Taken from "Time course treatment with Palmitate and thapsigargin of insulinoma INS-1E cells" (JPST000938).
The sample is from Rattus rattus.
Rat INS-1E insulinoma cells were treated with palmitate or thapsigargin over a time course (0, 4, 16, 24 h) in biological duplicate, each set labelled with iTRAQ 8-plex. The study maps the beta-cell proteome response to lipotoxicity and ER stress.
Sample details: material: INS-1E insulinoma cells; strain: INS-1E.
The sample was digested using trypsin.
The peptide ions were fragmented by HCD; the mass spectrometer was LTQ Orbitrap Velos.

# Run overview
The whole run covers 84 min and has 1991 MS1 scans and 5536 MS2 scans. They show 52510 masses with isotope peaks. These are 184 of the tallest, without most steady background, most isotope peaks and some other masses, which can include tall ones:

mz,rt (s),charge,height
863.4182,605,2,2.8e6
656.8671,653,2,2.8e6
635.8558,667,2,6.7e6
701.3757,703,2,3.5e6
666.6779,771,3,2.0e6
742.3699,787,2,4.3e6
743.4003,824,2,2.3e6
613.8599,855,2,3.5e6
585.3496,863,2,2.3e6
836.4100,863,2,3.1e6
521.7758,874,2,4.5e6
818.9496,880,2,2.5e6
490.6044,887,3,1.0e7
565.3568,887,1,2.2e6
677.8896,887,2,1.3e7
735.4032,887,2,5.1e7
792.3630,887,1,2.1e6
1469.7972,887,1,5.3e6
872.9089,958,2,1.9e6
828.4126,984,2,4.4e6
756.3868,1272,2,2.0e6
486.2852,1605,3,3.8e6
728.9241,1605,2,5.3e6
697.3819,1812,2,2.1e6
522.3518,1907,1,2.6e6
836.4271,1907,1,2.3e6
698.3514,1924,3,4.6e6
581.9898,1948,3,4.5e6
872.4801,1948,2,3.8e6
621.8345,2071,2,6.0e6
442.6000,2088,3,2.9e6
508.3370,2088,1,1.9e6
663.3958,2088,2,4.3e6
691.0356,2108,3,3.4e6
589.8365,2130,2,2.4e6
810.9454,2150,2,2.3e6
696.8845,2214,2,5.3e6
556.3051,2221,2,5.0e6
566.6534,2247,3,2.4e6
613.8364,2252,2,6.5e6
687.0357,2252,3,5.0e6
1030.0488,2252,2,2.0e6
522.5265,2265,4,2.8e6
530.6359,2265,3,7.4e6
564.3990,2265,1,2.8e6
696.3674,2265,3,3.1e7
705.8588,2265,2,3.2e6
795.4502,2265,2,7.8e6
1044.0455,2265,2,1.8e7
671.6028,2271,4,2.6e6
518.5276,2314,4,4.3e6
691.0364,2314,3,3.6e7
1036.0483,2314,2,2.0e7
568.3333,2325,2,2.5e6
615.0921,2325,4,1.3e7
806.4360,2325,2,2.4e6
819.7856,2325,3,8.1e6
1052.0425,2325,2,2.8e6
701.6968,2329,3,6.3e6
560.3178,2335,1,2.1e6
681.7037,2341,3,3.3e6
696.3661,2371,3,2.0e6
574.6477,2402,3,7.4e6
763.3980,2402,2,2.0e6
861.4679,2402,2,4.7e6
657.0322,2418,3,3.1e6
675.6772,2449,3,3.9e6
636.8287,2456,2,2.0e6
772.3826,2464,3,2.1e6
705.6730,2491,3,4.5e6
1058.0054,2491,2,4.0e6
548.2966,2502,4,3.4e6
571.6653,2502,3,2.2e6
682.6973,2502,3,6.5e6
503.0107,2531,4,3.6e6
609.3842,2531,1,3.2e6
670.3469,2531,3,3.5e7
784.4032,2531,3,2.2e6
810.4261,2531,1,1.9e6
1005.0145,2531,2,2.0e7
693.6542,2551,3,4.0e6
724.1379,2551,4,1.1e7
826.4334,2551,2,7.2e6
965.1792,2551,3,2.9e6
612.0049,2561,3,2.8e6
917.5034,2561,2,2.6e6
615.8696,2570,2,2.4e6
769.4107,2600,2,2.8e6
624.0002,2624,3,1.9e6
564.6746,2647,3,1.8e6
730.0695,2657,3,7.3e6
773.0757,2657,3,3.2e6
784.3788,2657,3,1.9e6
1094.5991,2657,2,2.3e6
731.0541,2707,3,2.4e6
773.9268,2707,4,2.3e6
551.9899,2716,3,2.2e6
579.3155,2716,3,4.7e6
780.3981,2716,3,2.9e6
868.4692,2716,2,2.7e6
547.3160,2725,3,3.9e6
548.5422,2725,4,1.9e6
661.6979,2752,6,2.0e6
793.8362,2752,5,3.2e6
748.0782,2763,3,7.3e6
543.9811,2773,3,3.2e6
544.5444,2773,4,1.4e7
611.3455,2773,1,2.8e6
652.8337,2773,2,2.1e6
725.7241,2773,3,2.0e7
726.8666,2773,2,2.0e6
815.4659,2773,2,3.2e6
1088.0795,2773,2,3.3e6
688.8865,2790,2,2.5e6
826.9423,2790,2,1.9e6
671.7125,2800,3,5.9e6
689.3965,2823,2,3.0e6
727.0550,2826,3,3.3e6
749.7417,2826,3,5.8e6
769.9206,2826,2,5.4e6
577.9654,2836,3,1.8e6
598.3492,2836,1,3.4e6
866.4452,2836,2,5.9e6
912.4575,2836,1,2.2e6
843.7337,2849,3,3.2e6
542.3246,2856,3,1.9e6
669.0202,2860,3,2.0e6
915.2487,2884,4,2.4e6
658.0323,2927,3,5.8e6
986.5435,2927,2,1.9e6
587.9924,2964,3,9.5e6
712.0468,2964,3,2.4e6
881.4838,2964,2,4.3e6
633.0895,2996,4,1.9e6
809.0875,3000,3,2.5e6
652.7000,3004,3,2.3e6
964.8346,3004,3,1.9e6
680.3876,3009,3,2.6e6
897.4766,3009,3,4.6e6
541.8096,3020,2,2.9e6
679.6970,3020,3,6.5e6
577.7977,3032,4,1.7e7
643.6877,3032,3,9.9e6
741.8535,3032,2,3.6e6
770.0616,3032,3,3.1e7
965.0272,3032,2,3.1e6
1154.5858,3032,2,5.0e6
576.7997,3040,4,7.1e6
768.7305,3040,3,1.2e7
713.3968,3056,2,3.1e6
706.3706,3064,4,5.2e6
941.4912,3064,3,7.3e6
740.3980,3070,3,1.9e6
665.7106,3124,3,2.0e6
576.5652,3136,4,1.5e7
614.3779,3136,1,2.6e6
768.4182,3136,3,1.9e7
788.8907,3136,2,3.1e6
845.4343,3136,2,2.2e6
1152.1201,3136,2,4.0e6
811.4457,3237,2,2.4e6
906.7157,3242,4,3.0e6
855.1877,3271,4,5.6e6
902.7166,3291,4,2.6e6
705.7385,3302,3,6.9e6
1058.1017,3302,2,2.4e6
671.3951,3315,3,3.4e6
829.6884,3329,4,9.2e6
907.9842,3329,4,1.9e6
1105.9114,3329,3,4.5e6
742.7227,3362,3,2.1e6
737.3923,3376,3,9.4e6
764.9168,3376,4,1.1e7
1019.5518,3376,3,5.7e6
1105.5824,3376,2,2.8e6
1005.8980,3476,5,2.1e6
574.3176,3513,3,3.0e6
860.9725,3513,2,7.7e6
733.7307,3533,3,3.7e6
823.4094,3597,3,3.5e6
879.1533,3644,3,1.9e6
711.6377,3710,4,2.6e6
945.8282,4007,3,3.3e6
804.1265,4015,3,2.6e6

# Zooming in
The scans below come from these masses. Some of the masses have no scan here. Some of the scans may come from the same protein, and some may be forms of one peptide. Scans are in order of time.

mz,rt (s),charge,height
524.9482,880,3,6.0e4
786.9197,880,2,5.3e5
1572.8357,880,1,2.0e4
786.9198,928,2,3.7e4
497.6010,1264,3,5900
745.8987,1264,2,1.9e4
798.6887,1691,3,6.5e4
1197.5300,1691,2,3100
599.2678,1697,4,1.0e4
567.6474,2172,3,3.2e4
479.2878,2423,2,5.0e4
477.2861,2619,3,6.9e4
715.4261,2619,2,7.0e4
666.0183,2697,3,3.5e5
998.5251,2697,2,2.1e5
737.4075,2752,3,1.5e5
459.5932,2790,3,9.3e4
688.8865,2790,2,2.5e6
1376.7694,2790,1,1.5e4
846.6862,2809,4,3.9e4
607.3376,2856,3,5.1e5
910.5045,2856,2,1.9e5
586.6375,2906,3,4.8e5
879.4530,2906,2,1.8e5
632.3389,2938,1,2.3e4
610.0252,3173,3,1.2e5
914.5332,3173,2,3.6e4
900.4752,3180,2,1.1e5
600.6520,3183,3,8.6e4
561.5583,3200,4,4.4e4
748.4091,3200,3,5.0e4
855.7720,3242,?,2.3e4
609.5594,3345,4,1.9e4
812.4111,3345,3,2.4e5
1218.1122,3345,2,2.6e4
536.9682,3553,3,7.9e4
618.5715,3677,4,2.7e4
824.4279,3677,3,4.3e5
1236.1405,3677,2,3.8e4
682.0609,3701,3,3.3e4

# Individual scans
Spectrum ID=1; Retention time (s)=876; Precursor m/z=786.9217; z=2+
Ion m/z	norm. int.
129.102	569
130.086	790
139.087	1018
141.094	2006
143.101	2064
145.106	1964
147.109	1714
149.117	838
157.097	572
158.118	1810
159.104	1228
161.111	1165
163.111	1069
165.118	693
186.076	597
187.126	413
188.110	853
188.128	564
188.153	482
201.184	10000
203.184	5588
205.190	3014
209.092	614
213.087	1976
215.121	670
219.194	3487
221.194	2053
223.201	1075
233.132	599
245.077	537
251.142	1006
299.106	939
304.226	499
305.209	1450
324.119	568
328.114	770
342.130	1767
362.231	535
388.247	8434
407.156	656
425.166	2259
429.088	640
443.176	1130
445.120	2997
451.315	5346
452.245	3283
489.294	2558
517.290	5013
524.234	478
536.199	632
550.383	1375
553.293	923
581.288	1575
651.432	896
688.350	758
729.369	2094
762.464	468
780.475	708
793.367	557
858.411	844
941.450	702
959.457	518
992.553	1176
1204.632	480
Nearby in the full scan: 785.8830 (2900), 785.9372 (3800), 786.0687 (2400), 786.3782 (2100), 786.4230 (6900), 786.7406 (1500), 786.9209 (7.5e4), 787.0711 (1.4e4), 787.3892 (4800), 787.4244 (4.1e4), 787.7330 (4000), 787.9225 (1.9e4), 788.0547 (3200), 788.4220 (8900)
Proposed peptide: [+304.2054]-M[+15.9949]EPDETVK[+304.2054] [near certain, 99%]
Annotation: 305.209 [intact tag] | 451.315 [y1] | 452.245 [b1] | 517.290 [b2-CH4SO] | 550.383 [y2] | 553.293 [a2] | 581.288 [b2] | 651.432 [y3] | 729.369 [b4-CH4SO] | 762.464 [y4-H2O] | 780.475 [y4] | 793.367 [b4] | 858.411 [b5-CH4SO] | 959.457 [b6-CH4SO] | 992.553 [y6]

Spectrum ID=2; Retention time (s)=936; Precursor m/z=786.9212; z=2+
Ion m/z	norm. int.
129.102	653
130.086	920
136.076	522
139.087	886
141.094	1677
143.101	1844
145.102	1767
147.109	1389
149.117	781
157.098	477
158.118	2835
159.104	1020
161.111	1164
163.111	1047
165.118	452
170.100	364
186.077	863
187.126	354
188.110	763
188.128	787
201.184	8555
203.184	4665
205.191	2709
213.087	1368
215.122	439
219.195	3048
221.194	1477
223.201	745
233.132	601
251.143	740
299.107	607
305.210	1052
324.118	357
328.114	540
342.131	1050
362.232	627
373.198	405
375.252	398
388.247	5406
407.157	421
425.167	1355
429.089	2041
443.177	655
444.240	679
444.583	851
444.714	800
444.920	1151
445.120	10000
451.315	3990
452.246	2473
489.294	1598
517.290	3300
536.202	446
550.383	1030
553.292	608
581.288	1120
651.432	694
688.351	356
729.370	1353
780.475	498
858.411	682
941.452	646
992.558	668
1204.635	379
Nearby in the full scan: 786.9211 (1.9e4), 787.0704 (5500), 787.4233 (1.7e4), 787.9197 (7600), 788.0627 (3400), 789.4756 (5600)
The same precursor as scan 1. Shared peaks include that scan's b1, b2, y1, y2, y3, y4 and y6.
Proposed peptide: [+304.2054]-M[+15.9949]EPDETVK[+304.2054] [very likely, 90%]
Annotation: 305.210 [intact tag] | 451.315 [y1] | 452.246 [b1] | 517.290 [b2-CH4SO] | 550.383 [y2] | 553.292 [a2] | 581.288 [b2] | 651.432 [y3] | 729.370 [b4-CH4SO] | 780.475 [y4] | 858.411 [b5-CH4SO] | 992.558 [y6]

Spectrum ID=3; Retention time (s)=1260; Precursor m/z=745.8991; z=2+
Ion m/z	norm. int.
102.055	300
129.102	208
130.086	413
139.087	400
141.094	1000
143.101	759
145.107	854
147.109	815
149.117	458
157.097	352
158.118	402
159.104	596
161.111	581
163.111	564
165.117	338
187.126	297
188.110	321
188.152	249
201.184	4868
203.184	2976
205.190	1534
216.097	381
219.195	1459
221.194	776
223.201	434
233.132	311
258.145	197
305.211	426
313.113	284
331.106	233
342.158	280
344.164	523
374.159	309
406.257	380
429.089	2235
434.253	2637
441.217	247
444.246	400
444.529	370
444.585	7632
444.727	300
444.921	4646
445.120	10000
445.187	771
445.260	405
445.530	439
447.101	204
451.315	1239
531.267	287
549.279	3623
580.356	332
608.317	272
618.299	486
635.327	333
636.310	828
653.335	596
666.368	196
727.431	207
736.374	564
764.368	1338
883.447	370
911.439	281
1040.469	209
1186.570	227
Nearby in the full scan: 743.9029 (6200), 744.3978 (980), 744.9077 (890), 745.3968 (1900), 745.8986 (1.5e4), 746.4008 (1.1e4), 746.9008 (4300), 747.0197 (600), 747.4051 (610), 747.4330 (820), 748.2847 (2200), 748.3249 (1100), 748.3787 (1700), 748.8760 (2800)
Proposed peptide: [+304.2054]-EDSQFEK[+304.2054] [near certain, 99%]
Annotation: 102.055 [imm E] | 305.211 [intact tag] | 406.257 [a1] | 434.253 [b1] | 451.315 [y1] | 531.267 [b2-H2O] | 549.279 [b2] | 580.356 [y2] | 608.317 [a3] | 618.299 [b3-H2O] | 636.310 [b3] | 727.431 [y3] | 736.374 [a4] | 764.368 [b4] | 883.447 [a5] | 911.439 [b5] | 1040.469 [b6]

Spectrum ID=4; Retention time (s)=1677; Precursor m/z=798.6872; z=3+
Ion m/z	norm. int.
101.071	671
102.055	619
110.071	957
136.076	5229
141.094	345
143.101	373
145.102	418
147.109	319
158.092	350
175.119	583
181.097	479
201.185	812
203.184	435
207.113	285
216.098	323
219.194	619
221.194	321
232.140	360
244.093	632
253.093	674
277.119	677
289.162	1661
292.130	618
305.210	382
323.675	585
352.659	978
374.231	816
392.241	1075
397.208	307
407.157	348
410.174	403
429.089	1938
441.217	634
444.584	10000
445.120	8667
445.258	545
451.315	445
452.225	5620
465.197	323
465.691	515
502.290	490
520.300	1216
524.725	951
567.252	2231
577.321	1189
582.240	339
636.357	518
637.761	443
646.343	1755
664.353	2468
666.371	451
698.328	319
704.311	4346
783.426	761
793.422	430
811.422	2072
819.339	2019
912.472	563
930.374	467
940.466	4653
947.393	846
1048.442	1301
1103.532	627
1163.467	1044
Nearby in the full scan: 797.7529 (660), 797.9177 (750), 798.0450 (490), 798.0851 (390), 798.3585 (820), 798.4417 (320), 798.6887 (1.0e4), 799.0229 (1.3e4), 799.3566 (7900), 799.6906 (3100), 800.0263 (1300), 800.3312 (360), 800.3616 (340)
Proposed peptide: [+304.2054]-SQGSFEYQDTQDHDYGGR [near certain, 99%]
Annotation: 101.071 [imm Q] | 102.055 [imm E] | 110.071 [imm H] | 136.076 [imm Y] | 158.092 [y1-NH3] | 175.119 [y1] | 216.098 [QD-CO internal] | 232.140 [y2] | 244.093 [QD internal] | 253.093 [DH internal] | 277.119 [FE internal] | 289.162 [y3] | 292.130 [YQ internal] | 305.210 [intact tag] | 352.659 [y6++] | 392.241 [b1] | 407.157 [YQD internal] | 410.174 [y7++] | 452.225 [y4] | 465.197 [y8-H2O++] | 465.691 [y8-NH3++] | 502.290 [b2-H2O] | 520.300 [b2] | 524.725 [y9++] | 567.252 [y5] | 577.321 [b3] | 582.240 [y10++] | 636.357 [a4] | 637.761 [y11-NH3++] | 646.343 [b4-H2O] | 664.353 [b4] | 704.311 [y6] | 783.426 [a5] | 793.422 [b5-H2O] | 811.422 [b5] | 819.339 [y7] | 912.472 [a6] | 930.374 [y8-NH3] | 940.466 [b6] | 947.393 [y8] | 1048.442 [y9] | 1103.532 [b7] | 1163.467 [y10]

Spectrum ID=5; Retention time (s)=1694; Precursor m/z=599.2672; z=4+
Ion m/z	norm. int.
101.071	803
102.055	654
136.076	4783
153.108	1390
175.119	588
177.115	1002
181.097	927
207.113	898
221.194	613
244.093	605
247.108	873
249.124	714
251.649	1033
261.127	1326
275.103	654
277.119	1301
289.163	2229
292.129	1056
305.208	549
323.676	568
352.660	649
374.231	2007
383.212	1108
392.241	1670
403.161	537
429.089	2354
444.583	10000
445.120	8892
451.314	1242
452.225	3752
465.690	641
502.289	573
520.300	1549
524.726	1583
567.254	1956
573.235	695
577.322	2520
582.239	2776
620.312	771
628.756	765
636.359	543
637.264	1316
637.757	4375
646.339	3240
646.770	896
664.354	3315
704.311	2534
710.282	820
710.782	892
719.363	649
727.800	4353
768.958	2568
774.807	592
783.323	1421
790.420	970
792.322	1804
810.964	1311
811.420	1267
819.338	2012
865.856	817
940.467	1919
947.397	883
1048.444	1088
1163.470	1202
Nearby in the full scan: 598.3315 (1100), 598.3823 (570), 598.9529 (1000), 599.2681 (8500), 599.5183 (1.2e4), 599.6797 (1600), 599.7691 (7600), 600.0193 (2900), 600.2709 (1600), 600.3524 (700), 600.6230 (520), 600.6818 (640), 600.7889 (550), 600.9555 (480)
The same neutral mass as scan 4, in a different charge state and at about the same time. The peaks in common include scan 4's y6, y6++, y7, y8, y9, y9++, y10 and y10++.
Proposed peptide: [+304.2054]-SQGSFEYQDTQDHDYGGR [near certain, 99%]
Annotation: 101.071 [imm Q] | 102.055 [imm E] | 136.076 [imm Y] | 175.119 [y1] | 244.093 [QD internal] | 249.124 [FE-CO internal] | 277.119 [FE internal] | 289.163 [y3] | 292.129 [YQ internal] | 305.208 [intact tag] | 352.660 [y6++] | 392.241 [b1] | 452.225 [y4] | 465.690 [y8-NH3++] | 502.289 [b2-H2O] | 520.300 [b2] | 524.726 [y9++] | 567.254 [y5] | 573.235 [y10-H2O++] | 577.322 [b3] | 582.239 [y10++] | 636.359 [a4] | 637.264 [y11-H2O++] | 637.757 [y11-NH3++] | 646.339 [b4-H2O] | 664.354 [b4] | 704.311 [y6] | 727.800 [y12++] | 783.323 [y13-H2O++] | 792.322 [y13++] | 811.420 [b5] | 819.338 [y7] | 865.856 [y14++] | 940.467 [b6] | 947.397 [y8] | 1048.444 [y9] | 1163.470 [y10]

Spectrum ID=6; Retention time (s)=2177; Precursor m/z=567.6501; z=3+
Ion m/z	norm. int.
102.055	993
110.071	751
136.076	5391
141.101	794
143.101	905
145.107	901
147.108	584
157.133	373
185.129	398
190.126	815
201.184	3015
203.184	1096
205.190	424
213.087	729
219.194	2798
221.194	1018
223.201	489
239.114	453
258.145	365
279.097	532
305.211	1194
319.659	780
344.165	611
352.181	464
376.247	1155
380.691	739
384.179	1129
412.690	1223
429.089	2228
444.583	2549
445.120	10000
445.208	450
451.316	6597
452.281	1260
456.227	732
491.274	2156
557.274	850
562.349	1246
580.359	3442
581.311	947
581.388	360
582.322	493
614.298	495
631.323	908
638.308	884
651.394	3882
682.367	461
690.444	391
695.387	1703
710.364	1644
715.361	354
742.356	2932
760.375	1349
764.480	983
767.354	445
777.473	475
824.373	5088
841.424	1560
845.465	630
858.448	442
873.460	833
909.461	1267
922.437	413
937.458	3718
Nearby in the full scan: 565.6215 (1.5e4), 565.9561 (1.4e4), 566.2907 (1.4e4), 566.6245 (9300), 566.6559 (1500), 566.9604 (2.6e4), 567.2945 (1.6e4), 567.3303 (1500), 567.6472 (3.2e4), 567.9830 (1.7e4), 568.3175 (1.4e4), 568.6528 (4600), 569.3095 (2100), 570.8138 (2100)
Proposed peptide: [+304.2054]-ADM[+15.9949]EGLIAEK[+304.2054] [near certain, 99%]
Annotation: 102.055 [imm E] | 305.211 [intact tag] | 376.247 [b1] | 451.316 [y1] | 491.274 [b2] | 562.349 [y2-H2O] | 580.359 [y2] | 638.308 [b3] | 651.394 [y3] | 760.375 [b5-CH4SO] | 764.480 [y4] | 767.354 [b4] | 824.373 [b5] | 873.460 [b6-CH4SO] | 909.461 [a6] | 937.458 [b6]

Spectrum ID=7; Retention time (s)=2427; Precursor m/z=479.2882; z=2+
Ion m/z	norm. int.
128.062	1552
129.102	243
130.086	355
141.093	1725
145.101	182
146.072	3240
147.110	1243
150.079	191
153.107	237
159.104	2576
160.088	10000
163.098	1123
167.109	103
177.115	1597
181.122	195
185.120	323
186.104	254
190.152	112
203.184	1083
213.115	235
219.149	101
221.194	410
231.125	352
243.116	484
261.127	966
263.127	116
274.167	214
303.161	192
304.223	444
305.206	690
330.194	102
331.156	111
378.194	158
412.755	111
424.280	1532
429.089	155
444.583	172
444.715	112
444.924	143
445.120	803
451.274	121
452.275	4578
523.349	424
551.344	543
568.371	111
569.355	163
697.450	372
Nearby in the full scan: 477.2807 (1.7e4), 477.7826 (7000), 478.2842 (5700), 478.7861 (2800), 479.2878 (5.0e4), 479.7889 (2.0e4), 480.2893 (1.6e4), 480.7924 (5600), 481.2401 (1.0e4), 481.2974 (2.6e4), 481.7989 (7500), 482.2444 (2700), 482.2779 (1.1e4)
Proposed peptide: unknown

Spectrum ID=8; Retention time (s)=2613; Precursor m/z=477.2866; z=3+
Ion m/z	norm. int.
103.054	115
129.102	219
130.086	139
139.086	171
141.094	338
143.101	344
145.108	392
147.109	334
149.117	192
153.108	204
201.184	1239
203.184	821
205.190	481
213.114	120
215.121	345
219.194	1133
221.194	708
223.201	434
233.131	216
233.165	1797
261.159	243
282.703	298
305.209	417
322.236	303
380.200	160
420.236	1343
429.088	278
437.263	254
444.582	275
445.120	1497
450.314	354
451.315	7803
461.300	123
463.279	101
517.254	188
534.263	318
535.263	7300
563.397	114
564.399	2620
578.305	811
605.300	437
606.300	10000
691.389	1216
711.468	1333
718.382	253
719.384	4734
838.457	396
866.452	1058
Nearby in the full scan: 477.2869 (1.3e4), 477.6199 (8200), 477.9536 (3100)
Proposed peptide: [+304.2054]-DDAIFIK[+304.2054] [near certain, 99%]
Annotation: 233.165 [IF-CO internal] | 261.159 [IF internal] | 282.703 [y2++] | 305.209 [intact tag] | 420.236 [b1] | 451.315 [y1] | 517.254 [b2-H2O] | 535.263 [b2] | 564.399 [y2] | 578.305 [a3] | 606.300 [b3] | 691.389 [a4] | 711.468 [y3] | 719.384 [b4] | 838.457 [a5] | 866.452 [b5]

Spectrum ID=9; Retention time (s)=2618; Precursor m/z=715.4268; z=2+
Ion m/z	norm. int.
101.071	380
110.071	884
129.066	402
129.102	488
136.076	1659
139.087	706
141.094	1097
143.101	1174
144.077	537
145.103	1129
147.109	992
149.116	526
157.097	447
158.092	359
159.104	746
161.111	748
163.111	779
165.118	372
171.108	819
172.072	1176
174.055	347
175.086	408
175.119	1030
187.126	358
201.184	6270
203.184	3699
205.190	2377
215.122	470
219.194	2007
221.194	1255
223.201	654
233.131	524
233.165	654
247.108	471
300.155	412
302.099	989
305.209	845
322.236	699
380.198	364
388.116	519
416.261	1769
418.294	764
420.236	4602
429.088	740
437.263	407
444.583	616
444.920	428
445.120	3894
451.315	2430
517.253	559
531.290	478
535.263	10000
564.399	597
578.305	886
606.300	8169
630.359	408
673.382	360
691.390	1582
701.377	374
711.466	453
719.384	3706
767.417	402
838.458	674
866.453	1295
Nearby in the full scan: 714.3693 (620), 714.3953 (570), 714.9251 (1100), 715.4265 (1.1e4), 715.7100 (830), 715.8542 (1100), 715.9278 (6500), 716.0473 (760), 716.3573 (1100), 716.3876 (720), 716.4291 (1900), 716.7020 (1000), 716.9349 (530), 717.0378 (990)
Same neutral mass as scan 8, in a different charge state and at about the same time. Recurring here: scan 8's b1, b2, b3, b4, b5, y1, y2 and y3.
Proposed peptide: [+304.2054]-DDAIFIK[+304.2054] [near certain, 99%]
Annotation: 300.155 [DAI internal] | 305.209 [intact tag] | 420.236 [b1] | 451.315 [y1] | 517.253 [b2-H2O] | 535.263 [b2] | 564.399 [y2] | 578.305 [a3] | 606.300 [b3] | 691.390 [a4] | 701.377 [b4-H2O] | 711.466 [y3] | 719.384 [b4] | 838.458 [a5] | 866.453 [b5]

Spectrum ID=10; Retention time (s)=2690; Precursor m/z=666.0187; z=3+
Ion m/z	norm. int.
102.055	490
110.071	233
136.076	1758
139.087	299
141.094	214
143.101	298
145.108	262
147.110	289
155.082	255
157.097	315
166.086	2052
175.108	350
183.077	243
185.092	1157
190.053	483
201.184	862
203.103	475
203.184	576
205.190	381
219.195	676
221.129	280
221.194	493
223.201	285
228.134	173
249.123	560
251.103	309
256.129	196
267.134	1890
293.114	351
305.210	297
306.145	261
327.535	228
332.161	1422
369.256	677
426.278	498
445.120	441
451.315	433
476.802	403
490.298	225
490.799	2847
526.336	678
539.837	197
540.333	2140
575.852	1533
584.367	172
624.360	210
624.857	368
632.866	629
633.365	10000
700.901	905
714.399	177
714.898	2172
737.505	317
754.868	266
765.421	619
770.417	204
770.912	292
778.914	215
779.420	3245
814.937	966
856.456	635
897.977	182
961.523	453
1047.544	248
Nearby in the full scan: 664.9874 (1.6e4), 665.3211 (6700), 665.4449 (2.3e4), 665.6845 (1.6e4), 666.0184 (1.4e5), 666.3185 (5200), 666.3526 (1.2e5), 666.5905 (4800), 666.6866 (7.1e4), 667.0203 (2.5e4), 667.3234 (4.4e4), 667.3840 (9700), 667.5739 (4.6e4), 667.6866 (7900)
Proposed peptide: [+304.2054]-K[+304.2054]NEVADYEATTF [near certain, 99%]
Annotation: 102.055 [imm E] | 136.076 [imm Y] | 166.086 [y1] | 175.108 [TT-CO internal] | 185.092 [TT-H2O internal] | 203.103 [TT internal] | 249.123 [y2-H2O] | 267.134 [y2] | 293.114 [YE internal] | 305.210 [intact tag] | 369.256 [b1++] | 426.278 [b2++] | 490.799 [b3++] | 540.333 [b4++] | 575.852 [b5++] | 624.360 [b6-H2O++] | 624.857 [b6-NH3++] | 633.365 [b6++] | 714.898 [b7++] | 737.505 [b1] | 770.417 [b8-H2O++] | 770.912 [b8-NH3++] | 779.420 [b8++] | 814.937 [b9++] | 856.456 [b10-H2O++]

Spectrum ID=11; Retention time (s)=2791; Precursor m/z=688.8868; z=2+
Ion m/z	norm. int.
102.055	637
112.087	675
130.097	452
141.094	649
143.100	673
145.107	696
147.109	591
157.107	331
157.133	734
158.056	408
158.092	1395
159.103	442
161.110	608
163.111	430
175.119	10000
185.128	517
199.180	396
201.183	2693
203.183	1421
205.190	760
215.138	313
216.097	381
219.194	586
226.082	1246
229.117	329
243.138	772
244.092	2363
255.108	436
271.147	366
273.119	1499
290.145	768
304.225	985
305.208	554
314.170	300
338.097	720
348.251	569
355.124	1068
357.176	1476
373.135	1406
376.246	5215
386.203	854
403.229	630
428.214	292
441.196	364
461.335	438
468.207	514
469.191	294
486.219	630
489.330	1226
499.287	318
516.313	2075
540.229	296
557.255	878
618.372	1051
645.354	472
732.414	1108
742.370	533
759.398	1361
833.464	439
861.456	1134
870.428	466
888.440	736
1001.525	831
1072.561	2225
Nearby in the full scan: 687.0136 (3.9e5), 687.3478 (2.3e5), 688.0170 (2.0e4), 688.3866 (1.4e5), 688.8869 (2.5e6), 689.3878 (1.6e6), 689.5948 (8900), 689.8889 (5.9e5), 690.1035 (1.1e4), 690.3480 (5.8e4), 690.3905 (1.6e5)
Proposed peptide: [+304.2054]-AIENELLDR [near certain, 99%]
Annotation: 102.055 [imm E] | 112.087 [imm R-NH3] | 157.107 [y1-H2O] | 158.092 [y1-NH3] | 175.119 [y1] | 216.097 [EN-CO internal] | 226.082 [EN-H2O internal] | 229.117 [LD internal] | 244.092 [EN internal] | 273.119 [y2-NH3] | 290.145 [y2] | 305.208 [intact tag] | 348.251 [a1] | 355.124 [ENE-H2O internal] | 357.176 [IEN internal] | 373.135 [ENE internal] | 376.246 [b1] | 386.203 [y3-NH3] | 403.229 [y3] | 461.335 [a2] | 486.219 [IENE internal] | 489.330 [b2] | 499.287 [y4-NH3] | 516.313 [y4] | 618.372 [b3] | 645.354 [y5] | 732.414 [b4] | 742.370 [y6-NH3] | 759.398 [y6] | 833.464 [a5] | 861.456 [b5] | 870.428 [y7-H2O] | 888.440 [y7] | 1001.525 [y8]

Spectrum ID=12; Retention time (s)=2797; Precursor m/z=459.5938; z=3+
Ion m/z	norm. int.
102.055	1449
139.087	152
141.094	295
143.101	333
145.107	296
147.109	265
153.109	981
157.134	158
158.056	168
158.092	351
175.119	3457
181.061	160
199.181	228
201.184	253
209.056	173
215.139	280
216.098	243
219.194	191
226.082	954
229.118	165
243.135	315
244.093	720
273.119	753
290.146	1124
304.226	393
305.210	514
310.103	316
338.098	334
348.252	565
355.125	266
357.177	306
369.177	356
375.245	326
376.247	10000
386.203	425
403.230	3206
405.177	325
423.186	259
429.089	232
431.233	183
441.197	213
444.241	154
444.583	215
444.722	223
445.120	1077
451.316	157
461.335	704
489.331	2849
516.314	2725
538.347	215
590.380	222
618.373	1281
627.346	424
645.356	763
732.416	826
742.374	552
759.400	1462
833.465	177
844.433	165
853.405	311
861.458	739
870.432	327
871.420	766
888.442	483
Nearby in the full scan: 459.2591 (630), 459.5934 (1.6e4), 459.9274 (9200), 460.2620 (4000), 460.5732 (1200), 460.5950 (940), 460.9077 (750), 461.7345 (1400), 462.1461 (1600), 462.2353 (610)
The same neutral mass as scan 11, at another charge and at about the same time. The peaks in common include that scan's b5, y1, y2, y3, y4, y5, y6 and y7.
Proposed peptide: [+304.2054]-AIENELLDR [near certain, 99%]
Annotation: 102.055 [imm E] | 158.092 [y1-NH3] | 175.119 [y1] | 215.139 [IE-CO internal] | 216.098 [EN-CO internal] | 226.082 [EN-H2O internal] | 229.118 [LD internal] | 243.135 [IE internal] | 244.093 [EN internal] | 273.119 [y2-NH3] | 290.146 [y2] | 305.210 [intact tag] | 348.252 [a1] | 357.177 [IEN internal] | 376.247 [b1] | 386.203 [y3-NH3] | 403.230 [y3] | 444.722 [y7++] | 461.335 [a2] | 489.331 [b2] | 516.314 [y4] | 590.380 [a3] | 618.373 [b3] | 627.346 [y5-H2O] | 645.356 [y5] | 732.416 [b4] | 742.374 [y6-NH3] | 759.400 [y6] | 833.465 [a5] | 844.433 [b5-NH3] | 861.458 [b5] | 870.432 [y7-H2O] | 871.420 [y7-NH3] | 888.442 [y7]

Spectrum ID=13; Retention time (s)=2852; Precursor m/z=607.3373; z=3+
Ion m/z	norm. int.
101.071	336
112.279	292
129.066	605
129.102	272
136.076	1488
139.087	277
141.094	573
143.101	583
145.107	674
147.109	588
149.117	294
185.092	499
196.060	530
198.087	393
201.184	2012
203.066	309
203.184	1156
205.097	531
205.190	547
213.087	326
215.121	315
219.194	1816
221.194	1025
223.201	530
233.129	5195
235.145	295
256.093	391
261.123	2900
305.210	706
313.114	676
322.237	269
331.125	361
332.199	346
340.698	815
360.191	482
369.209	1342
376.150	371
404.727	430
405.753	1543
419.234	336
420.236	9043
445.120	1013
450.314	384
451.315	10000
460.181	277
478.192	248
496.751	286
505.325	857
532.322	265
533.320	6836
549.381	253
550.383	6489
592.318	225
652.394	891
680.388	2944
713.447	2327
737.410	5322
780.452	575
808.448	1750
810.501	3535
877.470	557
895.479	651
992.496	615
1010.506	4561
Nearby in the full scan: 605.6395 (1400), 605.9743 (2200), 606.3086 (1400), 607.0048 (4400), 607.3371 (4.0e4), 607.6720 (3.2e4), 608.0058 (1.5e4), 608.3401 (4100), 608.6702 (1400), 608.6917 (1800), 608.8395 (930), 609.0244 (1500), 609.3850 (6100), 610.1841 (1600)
Proposed peptide: [+304.2054]-DIFGASDPYVK[+304.2054] [near certain, 99%]
Annotation: 101.071 [GA-CO internal] | 129.066 [GA internal] | 136.076 [imm Y] | 185.092 [DP-CO internal] | 203.066 [SD internal] | 205.097 [FG internal] | 213.087 [DP internal] | 233.129 [PY-CO internal] | 261.123 [PY internal] | 305.210 [intact tag] | 331.125 [GASD internal] | 360.191 [PYV internal] | 376.150 [DPY internal] | 405.753 [y4++] | 420.236 [b1] | 451.315 [y1] | 505.325 [a2] | 533.320 [b2] | 550.383 [y2] | 652.394 [a3] | 680.388 [b3] | 713.447 [y3] | 737.410 [b4] | 780.452 [a5] | 808.448 [b5] | 810.501 [y4] | 877.470 [b6-H2O] | 895.479 [b6] | 992.496 [b7-H2O] | 1010.506 [b7]

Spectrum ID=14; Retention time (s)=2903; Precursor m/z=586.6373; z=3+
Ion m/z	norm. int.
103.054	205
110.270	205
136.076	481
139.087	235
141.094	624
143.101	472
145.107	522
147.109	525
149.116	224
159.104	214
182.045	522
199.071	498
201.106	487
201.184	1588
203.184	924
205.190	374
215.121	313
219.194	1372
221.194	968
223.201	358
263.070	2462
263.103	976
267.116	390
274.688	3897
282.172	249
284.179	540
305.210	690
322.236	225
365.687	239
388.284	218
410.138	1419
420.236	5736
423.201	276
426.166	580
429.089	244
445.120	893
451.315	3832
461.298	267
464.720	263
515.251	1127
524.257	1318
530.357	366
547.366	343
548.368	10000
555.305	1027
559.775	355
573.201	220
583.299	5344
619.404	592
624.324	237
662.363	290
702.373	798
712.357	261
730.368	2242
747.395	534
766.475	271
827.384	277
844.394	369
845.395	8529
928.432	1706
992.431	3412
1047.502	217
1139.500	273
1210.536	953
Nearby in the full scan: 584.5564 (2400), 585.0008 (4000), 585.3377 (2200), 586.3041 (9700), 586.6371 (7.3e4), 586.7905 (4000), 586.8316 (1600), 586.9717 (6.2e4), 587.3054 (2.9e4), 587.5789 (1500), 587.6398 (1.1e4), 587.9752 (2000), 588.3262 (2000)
Proposed peptide: [+304.2054]-DYFDM[+15.9949]FAPK[+304.2054] [near certain, 99%]
Annotation: 136.076 [imm Y] | 263.070 [DM[+15.9949] internal] | 263.103 [FD internal] | 274.688 [y2++] | 305.210 [intact tag] | 410.138 [FDM[+15.9949] internal] | 420.236 [b1] | 426.166 [YFD internal] | 451.315 [y1] | 530.357 [y2-H2O] | 548.368 [y2] | 555.305 [a2] | 573.201 [YFDM[+15.9949] internal] | 583.299 [b2] | 619.404 [y3] | 702.373 [a3] | 712.357 [b3-H2O] | 730.368 [b3] | 766.475 [y4] | 827.384 [b4-H2O] | 845.395 [b4] | 928.432 [b5-CH4SO] | 992.431 [b5] | 1139.500 [b6] | 1210.536 [b7]

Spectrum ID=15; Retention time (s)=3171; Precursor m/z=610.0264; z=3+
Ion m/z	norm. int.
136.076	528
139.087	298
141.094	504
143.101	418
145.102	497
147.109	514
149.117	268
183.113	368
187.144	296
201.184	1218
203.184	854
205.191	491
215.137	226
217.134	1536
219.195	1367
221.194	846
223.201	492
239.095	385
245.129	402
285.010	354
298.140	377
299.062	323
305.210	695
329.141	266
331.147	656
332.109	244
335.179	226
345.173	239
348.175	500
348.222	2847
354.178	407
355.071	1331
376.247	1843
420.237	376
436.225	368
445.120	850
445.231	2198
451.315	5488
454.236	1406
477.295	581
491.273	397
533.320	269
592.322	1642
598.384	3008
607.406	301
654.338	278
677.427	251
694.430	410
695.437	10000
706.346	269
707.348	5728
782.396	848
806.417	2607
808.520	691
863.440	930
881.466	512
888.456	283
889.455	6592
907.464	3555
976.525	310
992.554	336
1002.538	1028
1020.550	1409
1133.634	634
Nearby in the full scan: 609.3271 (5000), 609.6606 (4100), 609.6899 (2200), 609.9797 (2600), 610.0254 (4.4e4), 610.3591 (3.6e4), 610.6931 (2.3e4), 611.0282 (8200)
Proposed peptide: [+304.2054]-ATDDVTLLPFK[+304.2054] [near certain, 99%]
Annotation: 187.144 [TL-CO internal] | 215.137 [TL internal] | 217.134 [PF-CO internal] | 245.129 [PF internal] | 305.210 [intact tag] | 332.109 [TDD internal] | 348.222 [y3++] | 376.247 [b1] | 451.315 [y1] | 477.295 [b2] | 592.322 [b3] | 598.384 [y2] | 677.427 [y3-H2O] | 695.437 [y3] | 707.348 [b4] | 806.417 [b5] | 808.520 [y4] | 889.455 [b6-H2O] | 907.464 [b6] | 992.554 [a7] | 1002.538 [b7-H2O] | 1020.550 [b7] | 1133.634 [b8]

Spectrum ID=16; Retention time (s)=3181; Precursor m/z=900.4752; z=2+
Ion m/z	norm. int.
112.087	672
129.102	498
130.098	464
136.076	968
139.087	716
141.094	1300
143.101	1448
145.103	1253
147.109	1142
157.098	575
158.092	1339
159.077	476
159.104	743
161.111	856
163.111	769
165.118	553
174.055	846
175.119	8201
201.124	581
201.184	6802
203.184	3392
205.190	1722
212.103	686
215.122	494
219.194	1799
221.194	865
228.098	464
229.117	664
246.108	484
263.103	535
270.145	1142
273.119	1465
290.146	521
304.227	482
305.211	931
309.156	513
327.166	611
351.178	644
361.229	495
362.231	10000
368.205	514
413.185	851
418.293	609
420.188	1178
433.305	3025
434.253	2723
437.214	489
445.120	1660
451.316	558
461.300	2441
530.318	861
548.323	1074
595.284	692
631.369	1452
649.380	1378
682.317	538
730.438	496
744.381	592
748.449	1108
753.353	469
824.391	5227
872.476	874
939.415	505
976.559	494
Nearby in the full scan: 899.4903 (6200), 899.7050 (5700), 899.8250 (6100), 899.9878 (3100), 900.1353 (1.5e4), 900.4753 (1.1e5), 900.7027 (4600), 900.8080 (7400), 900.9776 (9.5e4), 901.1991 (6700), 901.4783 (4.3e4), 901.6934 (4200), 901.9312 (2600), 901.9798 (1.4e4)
Proposed peptide: [+304.2054]-GVSTVIDAASGTFDR [near certain, 99%]
Annotation: 112.087 [imm R-NH3] | 158.092 [y1-NH3] | 159.077 [AS internal] | 175.119 [y1] | 201.124 [TV internal] | 228.098 [SGT-H2O internal] | 229.117 [ID internal] | 246.108 [SGT internal] | 263.103 [FD internal] | 273.119 [y2-NH3] | 290.146 [y2] | 305.211 [intact tag] | 362.231 [b1] | 420.188 [y3-NH3] | 433.305 [a2] | 437.214 [y3] | 461.300 [b2] | 530.318 [b3-H2O] | 595.284 [y5] | 631.369 [b4-H2O] | 649.380 [b4] | 682.317 [y6] | 730.438 [b5-H2O] | 748.449 [b5] | 753.353 [y7] | 824.391 [y8] | 939.415 [y9] | 976.559 [b7]

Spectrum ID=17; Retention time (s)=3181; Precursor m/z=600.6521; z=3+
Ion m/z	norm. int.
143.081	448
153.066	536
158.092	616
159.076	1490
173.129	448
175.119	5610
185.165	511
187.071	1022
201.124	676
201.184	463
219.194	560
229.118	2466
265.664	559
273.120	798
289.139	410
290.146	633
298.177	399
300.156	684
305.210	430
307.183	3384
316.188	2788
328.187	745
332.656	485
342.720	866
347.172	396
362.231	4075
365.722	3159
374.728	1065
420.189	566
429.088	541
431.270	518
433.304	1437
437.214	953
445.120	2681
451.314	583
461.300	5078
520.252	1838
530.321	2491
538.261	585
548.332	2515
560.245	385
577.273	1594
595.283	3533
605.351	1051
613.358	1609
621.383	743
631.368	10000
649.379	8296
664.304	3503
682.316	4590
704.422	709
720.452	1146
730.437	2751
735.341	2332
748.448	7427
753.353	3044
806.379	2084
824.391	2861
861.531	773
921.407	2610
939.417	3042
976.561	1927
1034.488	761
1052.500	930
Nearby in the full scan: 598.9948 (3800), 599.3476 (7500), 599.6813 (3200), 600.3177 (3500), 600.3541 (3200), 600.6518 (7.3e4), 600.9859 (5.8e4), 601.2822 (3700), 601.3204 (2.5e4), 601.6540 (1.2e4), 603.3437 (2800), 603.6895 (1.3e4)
Same neutral mass as scan 16, in a different charge state and at about the same time. Recurring here: scan 16's y1, y2, y3, y5, y6, y7, y8 and y9.
Proposed peptide: [+304.2054]-GVSTVIDAASGTFDR [near certain, 99%]
Annotation: 143.081 [AA internal] | 158.092 [y1-NH3] | 159.076 [AS internal] | 173.129 [TV-CO internal] | 175.119 [y1] | 187.071 [DA internal] | 201.124 [TV internal] | 229.118 [ID internal] | 273.120 [y2-NH3] | 289.139 [y5-H2O++] | 290.146 [y2] | 300.156 [IDA internal] | 305.210 [intact tag] | 328.187 [VID internal] | 332.656 [y6-H2O++] | 362.231 [b1] | 420.189 [y3-NH3] | 433.304 [a2] | 437.214 [y3] | 461.300 [b2] | 520.252 [y4-H2O] | 530.321 [b3-H2O] | 538.261 [y4] | 548.332 [b3] | 577.273 [y5-H2O] | 595.283 [y5] | 621.383 [a4] | 631.368 [b4-H2O] | 649.379 [b4] | 664.304 [y6-H2O] | 682.316 [y6] | 720.452 [a5] | 730.437 [b5-H2O] | 735.341 [y7-H2O] | 748.448 [b5] | 753.353 [y7] | 806.379 [y8-H2O] | 824.391 [y8] | 861.531 [b6] | 921.407 [y9-H2O] | 939.417 [y9] | 976.561 [b7] | 1034.488 [y10-H2O] | 1052.500 [y10]

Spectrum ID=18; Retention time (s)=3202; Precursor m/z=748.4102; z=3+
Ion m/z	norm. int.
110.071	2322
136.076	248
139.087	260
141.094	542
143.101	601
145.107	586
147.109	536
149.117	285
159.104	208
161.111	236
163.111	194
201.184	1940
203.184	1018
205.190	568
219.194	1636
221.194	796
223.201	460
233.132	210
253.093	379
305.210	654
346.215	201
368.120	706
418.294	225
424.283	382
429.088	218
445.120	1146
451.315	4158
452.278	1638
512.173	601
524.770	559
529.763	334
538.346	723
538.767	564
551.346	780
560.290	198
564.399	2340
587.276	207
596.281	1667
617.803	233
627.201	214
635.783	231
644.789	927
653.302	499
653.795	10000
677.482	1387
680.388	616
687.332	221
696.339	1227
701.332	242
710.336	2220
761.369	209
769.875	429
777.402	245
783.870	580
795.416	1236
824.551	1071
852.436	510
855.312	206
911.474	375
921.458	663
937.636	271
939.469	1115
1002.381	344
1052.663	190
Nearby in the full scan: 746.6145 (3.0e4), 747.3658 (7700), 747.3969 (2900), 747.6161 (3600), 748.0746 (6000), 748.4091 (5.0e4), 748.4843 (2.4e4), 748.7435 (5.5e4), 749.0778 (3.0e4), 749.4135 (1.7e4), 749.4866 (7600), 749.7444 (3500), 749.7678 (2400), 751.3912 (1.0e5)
Proposed peptide: [+304.2054]-FVEDGSHDDLFLIK[+304.2054] [near certain, 99%]
Annotation: 110.071 [imm H] | 253.093 [HD internal] | 305.210 [intact tag] | 368.120 [HDD internal] | 424.283 [a1] | 451.315 [y1] | 452.278 [b1] | 529.763 [b7-H2O++] | 538.767 [b7++] | 551.346 [b2] | 564.399 [y2] | 587.276 [b8-H2O++] | 596.281 [b8++] | 644.789 [b9-H2O++] | 653.795 [b9++] | 677.482 [y3] | 680.388 [b3] | 701.332 [b10-H2O++] | 710.336 [b10++] | 777.402 [b4-H2O] | 783.870 [b11++] | 795.416 [b4] | 824.551 [y4] | 852.436 [b5] | 911.474 [a6] | 921.458 [b6-H2O] | 937.636 [y5] | 939.469 [b6] | 1052.663 [y6]

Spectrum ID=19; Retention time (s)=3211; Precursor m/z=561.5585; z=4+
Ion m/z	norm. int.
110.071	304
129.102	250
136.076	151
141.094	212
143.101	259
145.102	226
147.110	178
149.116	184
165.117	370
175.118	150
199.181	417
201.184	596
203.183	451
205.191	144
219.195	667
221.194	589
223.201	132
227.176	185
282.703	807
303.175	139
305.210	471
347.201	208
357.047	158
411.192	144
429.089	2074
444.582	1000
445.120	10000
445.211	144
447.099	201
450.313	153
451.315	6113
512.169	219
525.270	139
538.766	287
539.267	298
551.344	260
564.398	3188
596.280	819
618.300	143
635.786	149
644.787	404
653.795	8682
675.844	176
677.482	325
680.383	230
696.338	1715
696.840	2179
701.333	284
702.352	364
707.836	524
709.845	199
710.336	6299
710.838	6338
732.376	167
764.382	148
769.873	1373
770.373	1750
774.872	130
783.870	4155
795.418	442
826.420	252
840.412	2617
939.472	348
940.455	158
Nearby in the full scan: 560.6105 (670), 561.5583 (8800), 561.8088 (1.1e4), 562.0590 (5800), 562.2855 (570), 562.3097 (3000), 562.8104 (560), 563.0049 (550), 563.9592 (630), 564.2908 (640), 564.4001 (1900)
The same neutral mass as scan 18, in a different charge state and at about the same time. The peaks in common include that scan's b7++, b8++, b9++, b10++, b11++, y1, y2 and y3.
Proposed peptide: [+304.2054]-FVEDGSHDDLFLIK[+304.2054] [near certain, 99%]
Annotation: 110.071 [imm H] | 199.181 [LI-CO internal] | 227.176 [LI internal] | 282.703 [y2++] | 305.210 [intact tag] | 451.315 [y1] | 538.766 [b7++] | 539.267 [b7++ M+1] | 551.344 [b2] | 564.398 [y2] | 596.280 [b8++] | 644.787 [b9-H2O++] | 653.795 [b9++] | 677.482 [y3] | 680.383 [b3] | 701.333 [b10-H2O++] | 710.336 [b10++] | 710.838 [b10++ M+1] | 774.872 [b11-H2O++] | 783.870 [b11++] | 795.418 [b4] | 840.412 [b12++] | 939.472 [b6]

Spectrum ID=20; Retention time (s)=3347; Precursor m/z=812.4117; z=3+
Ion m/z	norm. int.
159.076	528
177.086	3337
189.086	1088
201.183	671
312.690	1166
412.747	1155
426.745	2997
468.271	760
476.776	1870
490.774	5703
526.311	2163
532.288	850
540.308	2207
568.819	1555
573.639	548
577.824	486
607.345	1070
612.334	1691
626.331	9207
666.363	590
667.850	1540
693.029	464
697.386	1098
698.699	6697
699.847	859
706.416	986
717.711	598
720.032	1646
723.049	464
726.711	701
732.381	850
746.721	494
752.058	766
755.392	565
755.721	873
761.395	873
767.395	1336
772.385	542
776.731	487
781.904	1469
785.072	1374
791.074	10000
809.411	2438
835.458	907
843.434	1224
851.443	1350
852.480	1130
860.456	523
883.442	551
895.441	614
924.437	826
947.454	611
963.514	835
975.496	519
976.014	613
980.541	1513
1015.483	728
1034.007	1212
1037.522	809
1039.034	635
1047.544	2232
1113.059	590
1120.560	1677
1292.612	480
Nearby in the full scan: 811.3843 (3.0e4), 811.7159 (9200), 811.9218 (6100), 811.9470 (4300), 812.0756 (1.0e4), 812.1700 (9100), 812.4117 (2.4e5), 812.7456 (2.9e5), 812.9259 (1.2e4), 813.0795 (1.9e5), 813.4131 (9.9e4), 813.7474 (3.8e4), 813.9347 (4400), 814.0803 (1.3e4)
Proposed peptide: [+304.2054]-YRVEQVGDM[+15.9949]IDRLFDTSA [near certain, 99%]
Annotation: 159.076 [y2-H2O] | 177.086 [y2] | 189.086 [TS internal] | 312.690 [b2++] | 426.745 [b4++] | 468.271 [b1] | 490.774 [b5++] | 532.288 [DRLF internal] | 540.308 [b6++] | 568.819 [b7++] | 607.345 [b2-NH3] | 626.331 [b8++] | 699.847 [b9++] | 706.416 [b3-NH3] | 791.074 [precursor-CH4SO+++] | 809.411 [y7] | 835.458 [b4-NH3] | 852.480 [b4] | 883.442 [b12-NH3++] | 924.437 [y8] | 963.514 [b5-NH3] | 980.541 [b5] | 1037.522 [y9] | 1120.560 [y10-CH4SO] | 1292.612 [y12-CH4SO]

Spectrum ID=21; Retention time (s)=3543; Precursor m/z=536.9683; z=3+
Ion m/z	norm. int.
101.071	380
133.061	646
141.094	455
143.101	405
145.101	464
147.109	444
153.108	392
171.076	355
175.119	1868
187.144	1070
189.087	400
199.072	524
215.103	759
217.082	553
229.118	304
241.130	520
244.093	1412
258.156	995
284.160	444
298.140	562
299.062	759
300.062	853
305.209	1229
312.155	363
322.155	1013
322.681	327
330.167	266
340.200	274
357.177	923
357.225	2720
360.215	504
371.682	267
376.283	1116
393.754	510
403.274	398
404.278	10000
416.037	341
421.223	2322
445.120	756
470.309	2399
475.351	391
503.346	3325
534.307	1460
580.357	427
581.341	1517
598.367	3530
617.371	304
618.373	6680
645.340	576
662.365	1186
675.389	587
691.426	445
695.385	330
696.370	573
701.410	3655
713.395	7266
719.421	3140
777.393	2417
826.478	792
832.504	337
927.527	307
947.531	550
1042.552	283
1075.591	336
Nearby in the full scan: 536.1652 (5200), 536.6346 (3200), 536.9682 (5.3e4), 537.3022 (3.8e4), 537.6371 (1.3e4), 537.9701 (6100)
Proposed peptide: [+304.2054]-VVDTIDQLVM[+15.9949]R [near certain, 99%]
Annotation: 101.071 [imm Q] | 175.119 [y1] | 189.087 [DT-CO internal] | 199.072 [DT-H2O internal] | 215.103 [VD internal] | 217.082 [DT internal] | 229.118 [ID internal] | 244.093 [DQ internal] | 258.156 [y2-CH4SO] | 305.209 [intact tag] | 312.155 [DTI-H2O internal] | 322.155 [y2] | 330.167 [DTI internal] | 357.177 [IDQ internal] | 357.225 [y3-CH4SO] | 376.283 [a1] | 404.278 [b1] | 421.223 [y3] | 470.309 [y4-CH4SO] | 475.351 [a2] | 503.346 [b2] | 534.307 [y4] | 598.367 [y5-CH4SO] | 618.373 [b3] | 645.340 [y5-NH3] | 662.365 [y5] | 691.426 [a4] | 701.410 [b4-H2O] | 713.395 [y6-CH4SO] | 719.421 [b4] | 777.393 [y6] | 826.478 [y7-CH4SO] | 832.504 [b5] | 927.527 [y8-CH4SO] | 947.531 [b6] | 1042.552 [y9-CH4SO] | 1075.591 [b7]

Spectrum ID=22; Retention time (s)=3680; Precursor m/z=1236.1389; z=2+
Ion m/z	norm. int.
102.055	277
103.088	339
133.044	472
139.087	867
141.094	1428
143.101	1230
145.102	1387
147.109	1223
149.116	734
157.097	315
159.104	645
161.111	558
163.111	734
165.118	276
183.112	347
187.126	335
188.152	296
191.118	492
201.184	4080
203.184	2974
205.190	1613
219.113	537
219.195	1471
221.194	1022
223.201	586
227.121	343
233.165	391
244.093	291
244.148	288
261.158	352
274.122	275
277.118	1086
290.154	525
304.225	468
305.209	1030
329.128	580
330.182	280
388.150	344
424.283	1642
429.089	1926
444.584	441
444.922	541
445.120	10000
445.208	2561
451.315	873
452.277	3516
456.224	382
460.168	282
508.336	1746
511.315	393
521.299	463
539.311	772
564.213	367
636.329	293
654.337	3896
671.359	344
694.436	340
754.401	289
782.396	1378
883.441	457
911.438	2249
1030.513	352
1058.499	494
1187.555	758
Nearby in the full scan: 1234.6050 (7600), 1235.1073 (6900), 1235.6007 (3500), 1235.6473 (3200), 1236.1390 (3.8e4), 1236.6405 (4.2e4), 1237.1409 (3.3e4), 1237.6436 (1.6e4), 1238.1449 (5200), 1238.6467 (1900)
Proposed peptide: [+304.2054]-FSDQEFEVAFLC[+57.0215]SVGK[+304.2054] [near certain, 99%]
Annotation: 102.055 [imm E] | 133.044 [imm C(cam)] | 305.209 [intact tag] | 424.283 [a1] | 451.315 [y1] | 452.277 [b1] | 460.168 [SDQE internal] | 508.336 [y2] | 511.315 [a2] | 521.299 [b2-H2O] | 539.311 [b2] | 636.329 [b3-H2O] | 654.337 [b3] | 694.436 [y4] | 754.401 [a4] | 782.396 [b4] | 883.441 [a5] | 911.438 [b5] | 1030.513 [a6] | 1058.499 [b6] | 1187.555 [b7]

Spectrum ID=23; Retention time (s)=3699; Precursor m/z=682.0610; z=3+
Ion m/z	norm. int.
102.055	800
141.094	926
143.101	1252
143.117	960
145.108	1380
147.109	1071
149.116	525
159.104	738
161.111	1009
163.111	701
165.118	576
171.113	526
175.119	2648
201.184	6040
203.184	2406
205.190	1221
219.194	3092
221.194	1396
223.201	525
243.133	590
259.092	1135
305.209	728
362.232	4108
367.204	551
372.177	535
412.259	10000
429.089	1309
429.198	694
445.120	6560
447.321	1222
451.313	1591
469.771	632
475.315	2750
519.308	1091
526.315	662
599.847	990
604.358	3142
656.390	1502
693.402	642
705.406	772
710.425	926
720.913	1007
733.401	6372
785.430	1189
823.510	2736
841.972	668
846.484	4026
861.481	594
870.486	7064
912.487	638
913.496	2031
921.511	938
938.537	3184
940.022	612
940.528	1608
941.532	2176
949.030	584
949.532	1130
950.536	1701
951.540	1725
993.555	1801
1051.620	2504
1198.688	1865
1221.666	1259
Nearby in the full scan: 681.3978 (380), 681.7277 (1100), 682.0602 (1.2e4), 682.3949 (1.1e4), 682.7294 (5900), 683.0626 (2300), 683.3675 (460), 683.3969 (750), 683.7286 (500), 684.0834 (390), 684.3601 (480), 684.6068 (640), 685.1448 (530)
Proposed peptide: [+304.2054]-TRQVGFIDSEK[+304.2054]R [likely, 65%]
Annotation: 102.055 [imm E] | 175.119 [y1] | 412.259 [y4++] | 469.771 [y5++] | 526.315 [y6++] | 599.847 [y7++] | 733.401 [y10-NH3++] | 823.510 [y4] | 921.511 [y5-NH3] | 938.537 [y5] | 1051.620 [y6] | 1198.688 [y7] | 1221.666 [b8]

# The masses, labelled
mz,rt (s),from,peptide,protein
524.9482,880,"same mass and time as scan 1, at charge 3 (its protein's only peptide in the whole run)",[+304.2054]-M[+15.9949]EPDETVK[+304.2054],Rad23a (rests on one peptide)
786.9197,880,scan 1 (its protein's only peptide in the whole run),[+304.2054]-M[+15.9949]EPDETVK[+304.2054],Rad23a (rests on one peptide)
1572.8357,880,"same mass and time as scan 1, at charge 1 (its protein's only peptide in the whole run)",[+304.2054]-M[+15.9949]EPDETVK[+304.2054],Rad23a (rests on one peptide)
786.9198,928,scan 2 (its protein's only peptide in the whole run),[+304.2054]-M[+15.9949]EPDETVK[+304.2054],Rad23a (rests on one peptide)
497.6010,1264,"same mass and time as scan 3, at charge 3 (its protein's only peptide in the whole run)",[+304.2054]-EDSQFEK[+304.2054],Nifk (rests on one peptide)
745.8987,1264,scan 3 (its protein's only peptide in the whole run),[+304.2054]-EDSQFEK[+304.2054],Nifk (rests on one peptide)
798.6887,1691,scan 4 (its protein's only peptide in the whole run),[+304.2054]-SQGSFEYQDTQDHDYGGR,Bsn (rests on one peptide)
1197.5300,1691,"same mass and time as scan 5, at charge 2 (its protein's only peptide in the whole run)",[+304.2054]-SQGSFEYQDTQDHDYGGR,Bsn (rests on one peptide)
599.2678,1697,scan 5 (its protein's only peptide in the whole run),[+304.2054]-SQGSFEYQDTQDHDYGGR,Bsn (rests on one peptide)
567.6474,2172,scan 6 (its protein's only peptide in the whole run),[+304.2054]-ADM[+15.9949]EGLIAEK[+304.2054],Golga4 (rests on one peptide)
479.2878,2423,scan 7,no label,-
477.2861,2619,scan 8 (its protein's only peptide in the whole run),[+304.2054]-DDAIFIK[+304.2054],Traf2 (rests on one peptide)
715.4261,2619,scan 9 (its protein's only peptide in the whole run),[+304.2054]-DDAIFIK[+304.2054],Traf2 (rests on one peptide)
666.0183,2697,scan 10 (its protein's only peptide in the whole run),[+304.2054]-K[+304.2054]NEVADYEATTF,Ssr3 (rests on one peptide)
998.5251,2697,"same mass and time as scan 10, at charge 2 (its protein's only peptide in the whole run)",[+304.2054]-K[+304.2054]NEVADYEATTF,Ssr3 (rests on one peptide)
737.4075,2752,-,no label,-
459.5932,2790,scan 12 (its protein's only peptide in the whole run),[+304.2054]-AIENELLDR,Gss (rests on one peptide)
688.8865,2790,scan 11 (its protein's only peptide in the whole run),[+304.2054]-AIENELLDR,Gss (rests on one peptide)
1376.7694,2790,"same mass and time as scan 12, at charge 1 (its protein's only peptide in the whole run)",[+304.2054]-AIENELLDR,Gss (rests on one peptide)
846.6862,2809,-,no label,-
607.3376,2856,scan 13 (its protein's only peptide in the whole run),[+304.2054]-DIFGASDPYVK[+304.2054],Nedd4l (rests on one peptide)
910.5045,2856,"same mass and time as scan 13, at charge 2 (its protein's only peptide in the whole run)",[+304.2054]-DIFGASDPYVK[+304.2054],Nedd4l (rests on one peptide)
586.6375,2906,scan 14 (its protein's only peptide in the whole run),[+304.2054]-DYFDM[+15.9949]FAPK[+304.2054],Pxn (rests on one peptide)
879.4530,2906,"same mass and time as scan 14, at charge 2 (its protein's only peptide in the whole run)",[+304.2054]-DYFDM[+15.9949]FAPK[+304.2054],Pxn (rests on one peptide)
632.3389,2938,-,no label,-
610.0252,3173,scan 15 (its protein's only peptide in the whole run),[+304.2054]-ATDDVTLLPFK[+304.2054],Myo7b (rests on one peptide)
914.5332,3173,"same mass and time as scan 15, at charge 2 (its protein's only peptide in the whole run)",[+304.2054]-ATDDVTLLPFK[+304.2054],Myo7b (rests on one peptide)
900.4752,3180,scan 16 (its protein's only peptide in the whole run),[+304.2054]-GVSTVIDAASGTFDR,Bcas3 (rests on one peptide)
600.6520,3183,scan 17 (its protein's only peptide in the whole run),[+304.2054]-GVSTVIDAASGTFDR,Bcas3 (rests on one peptide)
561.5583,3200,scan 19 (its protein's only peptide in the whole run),[+304.2054]-FVEDGSHDDLFLIK[+304.2054],Zcchc7 (rests on one peptide)
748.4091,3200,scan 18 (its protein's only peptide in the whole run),[+304.2054]-FVEDGSHDDLFLIK[+304.2054],Zcchc7 (rests on one peptide)
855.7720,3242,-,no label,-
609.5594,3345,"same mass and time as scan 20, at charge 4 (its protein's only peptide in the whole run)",[+304.2054]-YRVEQVGDM[+15.9949]IDRLFDTSA,Exoc7 (rests on one peptide)
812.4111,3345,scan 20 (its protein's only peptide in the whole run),[+304.2054]-YRVEQVGDM[+15.9949]IDRLFDTSA,Exoc7 (rests on one peptide)
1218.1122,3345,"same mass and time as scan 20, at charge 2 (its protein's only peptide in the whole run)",[+304.2054]-YRVEQVGDM[+15.9949]IDRLFDTSA,Exoc7 (rests on one peptide)
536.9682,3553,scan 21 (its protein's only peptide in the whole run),[+304.2054]-VVDTIDQLVM[+15.9949]R,Sugp2 (rests on one peptide)
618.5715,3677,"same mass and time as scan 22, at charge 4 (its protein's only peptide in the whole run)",[+304.2054]-FSDQEFEVAFLC[+57.0215]SVGK[+304.2054],Alg11 (rests on one peptide)
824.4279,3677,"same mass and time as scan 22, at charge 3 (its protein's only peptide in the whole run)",[+304.2054]-FSDQEFEVAFLC[+57.0215]SVGK[+304.2054],Alg11 (rests on one peptide)
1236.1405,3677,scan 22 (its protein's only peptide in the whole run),[+304.2054]-FSDQEFEVAFLC[+57.0215]SVGK[+304.2054],Alg11 (rests on one peptide)
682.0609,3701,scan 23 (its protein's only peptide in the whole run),[+304.2054]-TRQVGFIDSEK[+304.2054]R (uncertain),"Zgrf1, if the peptide is right (rests on one peptide)"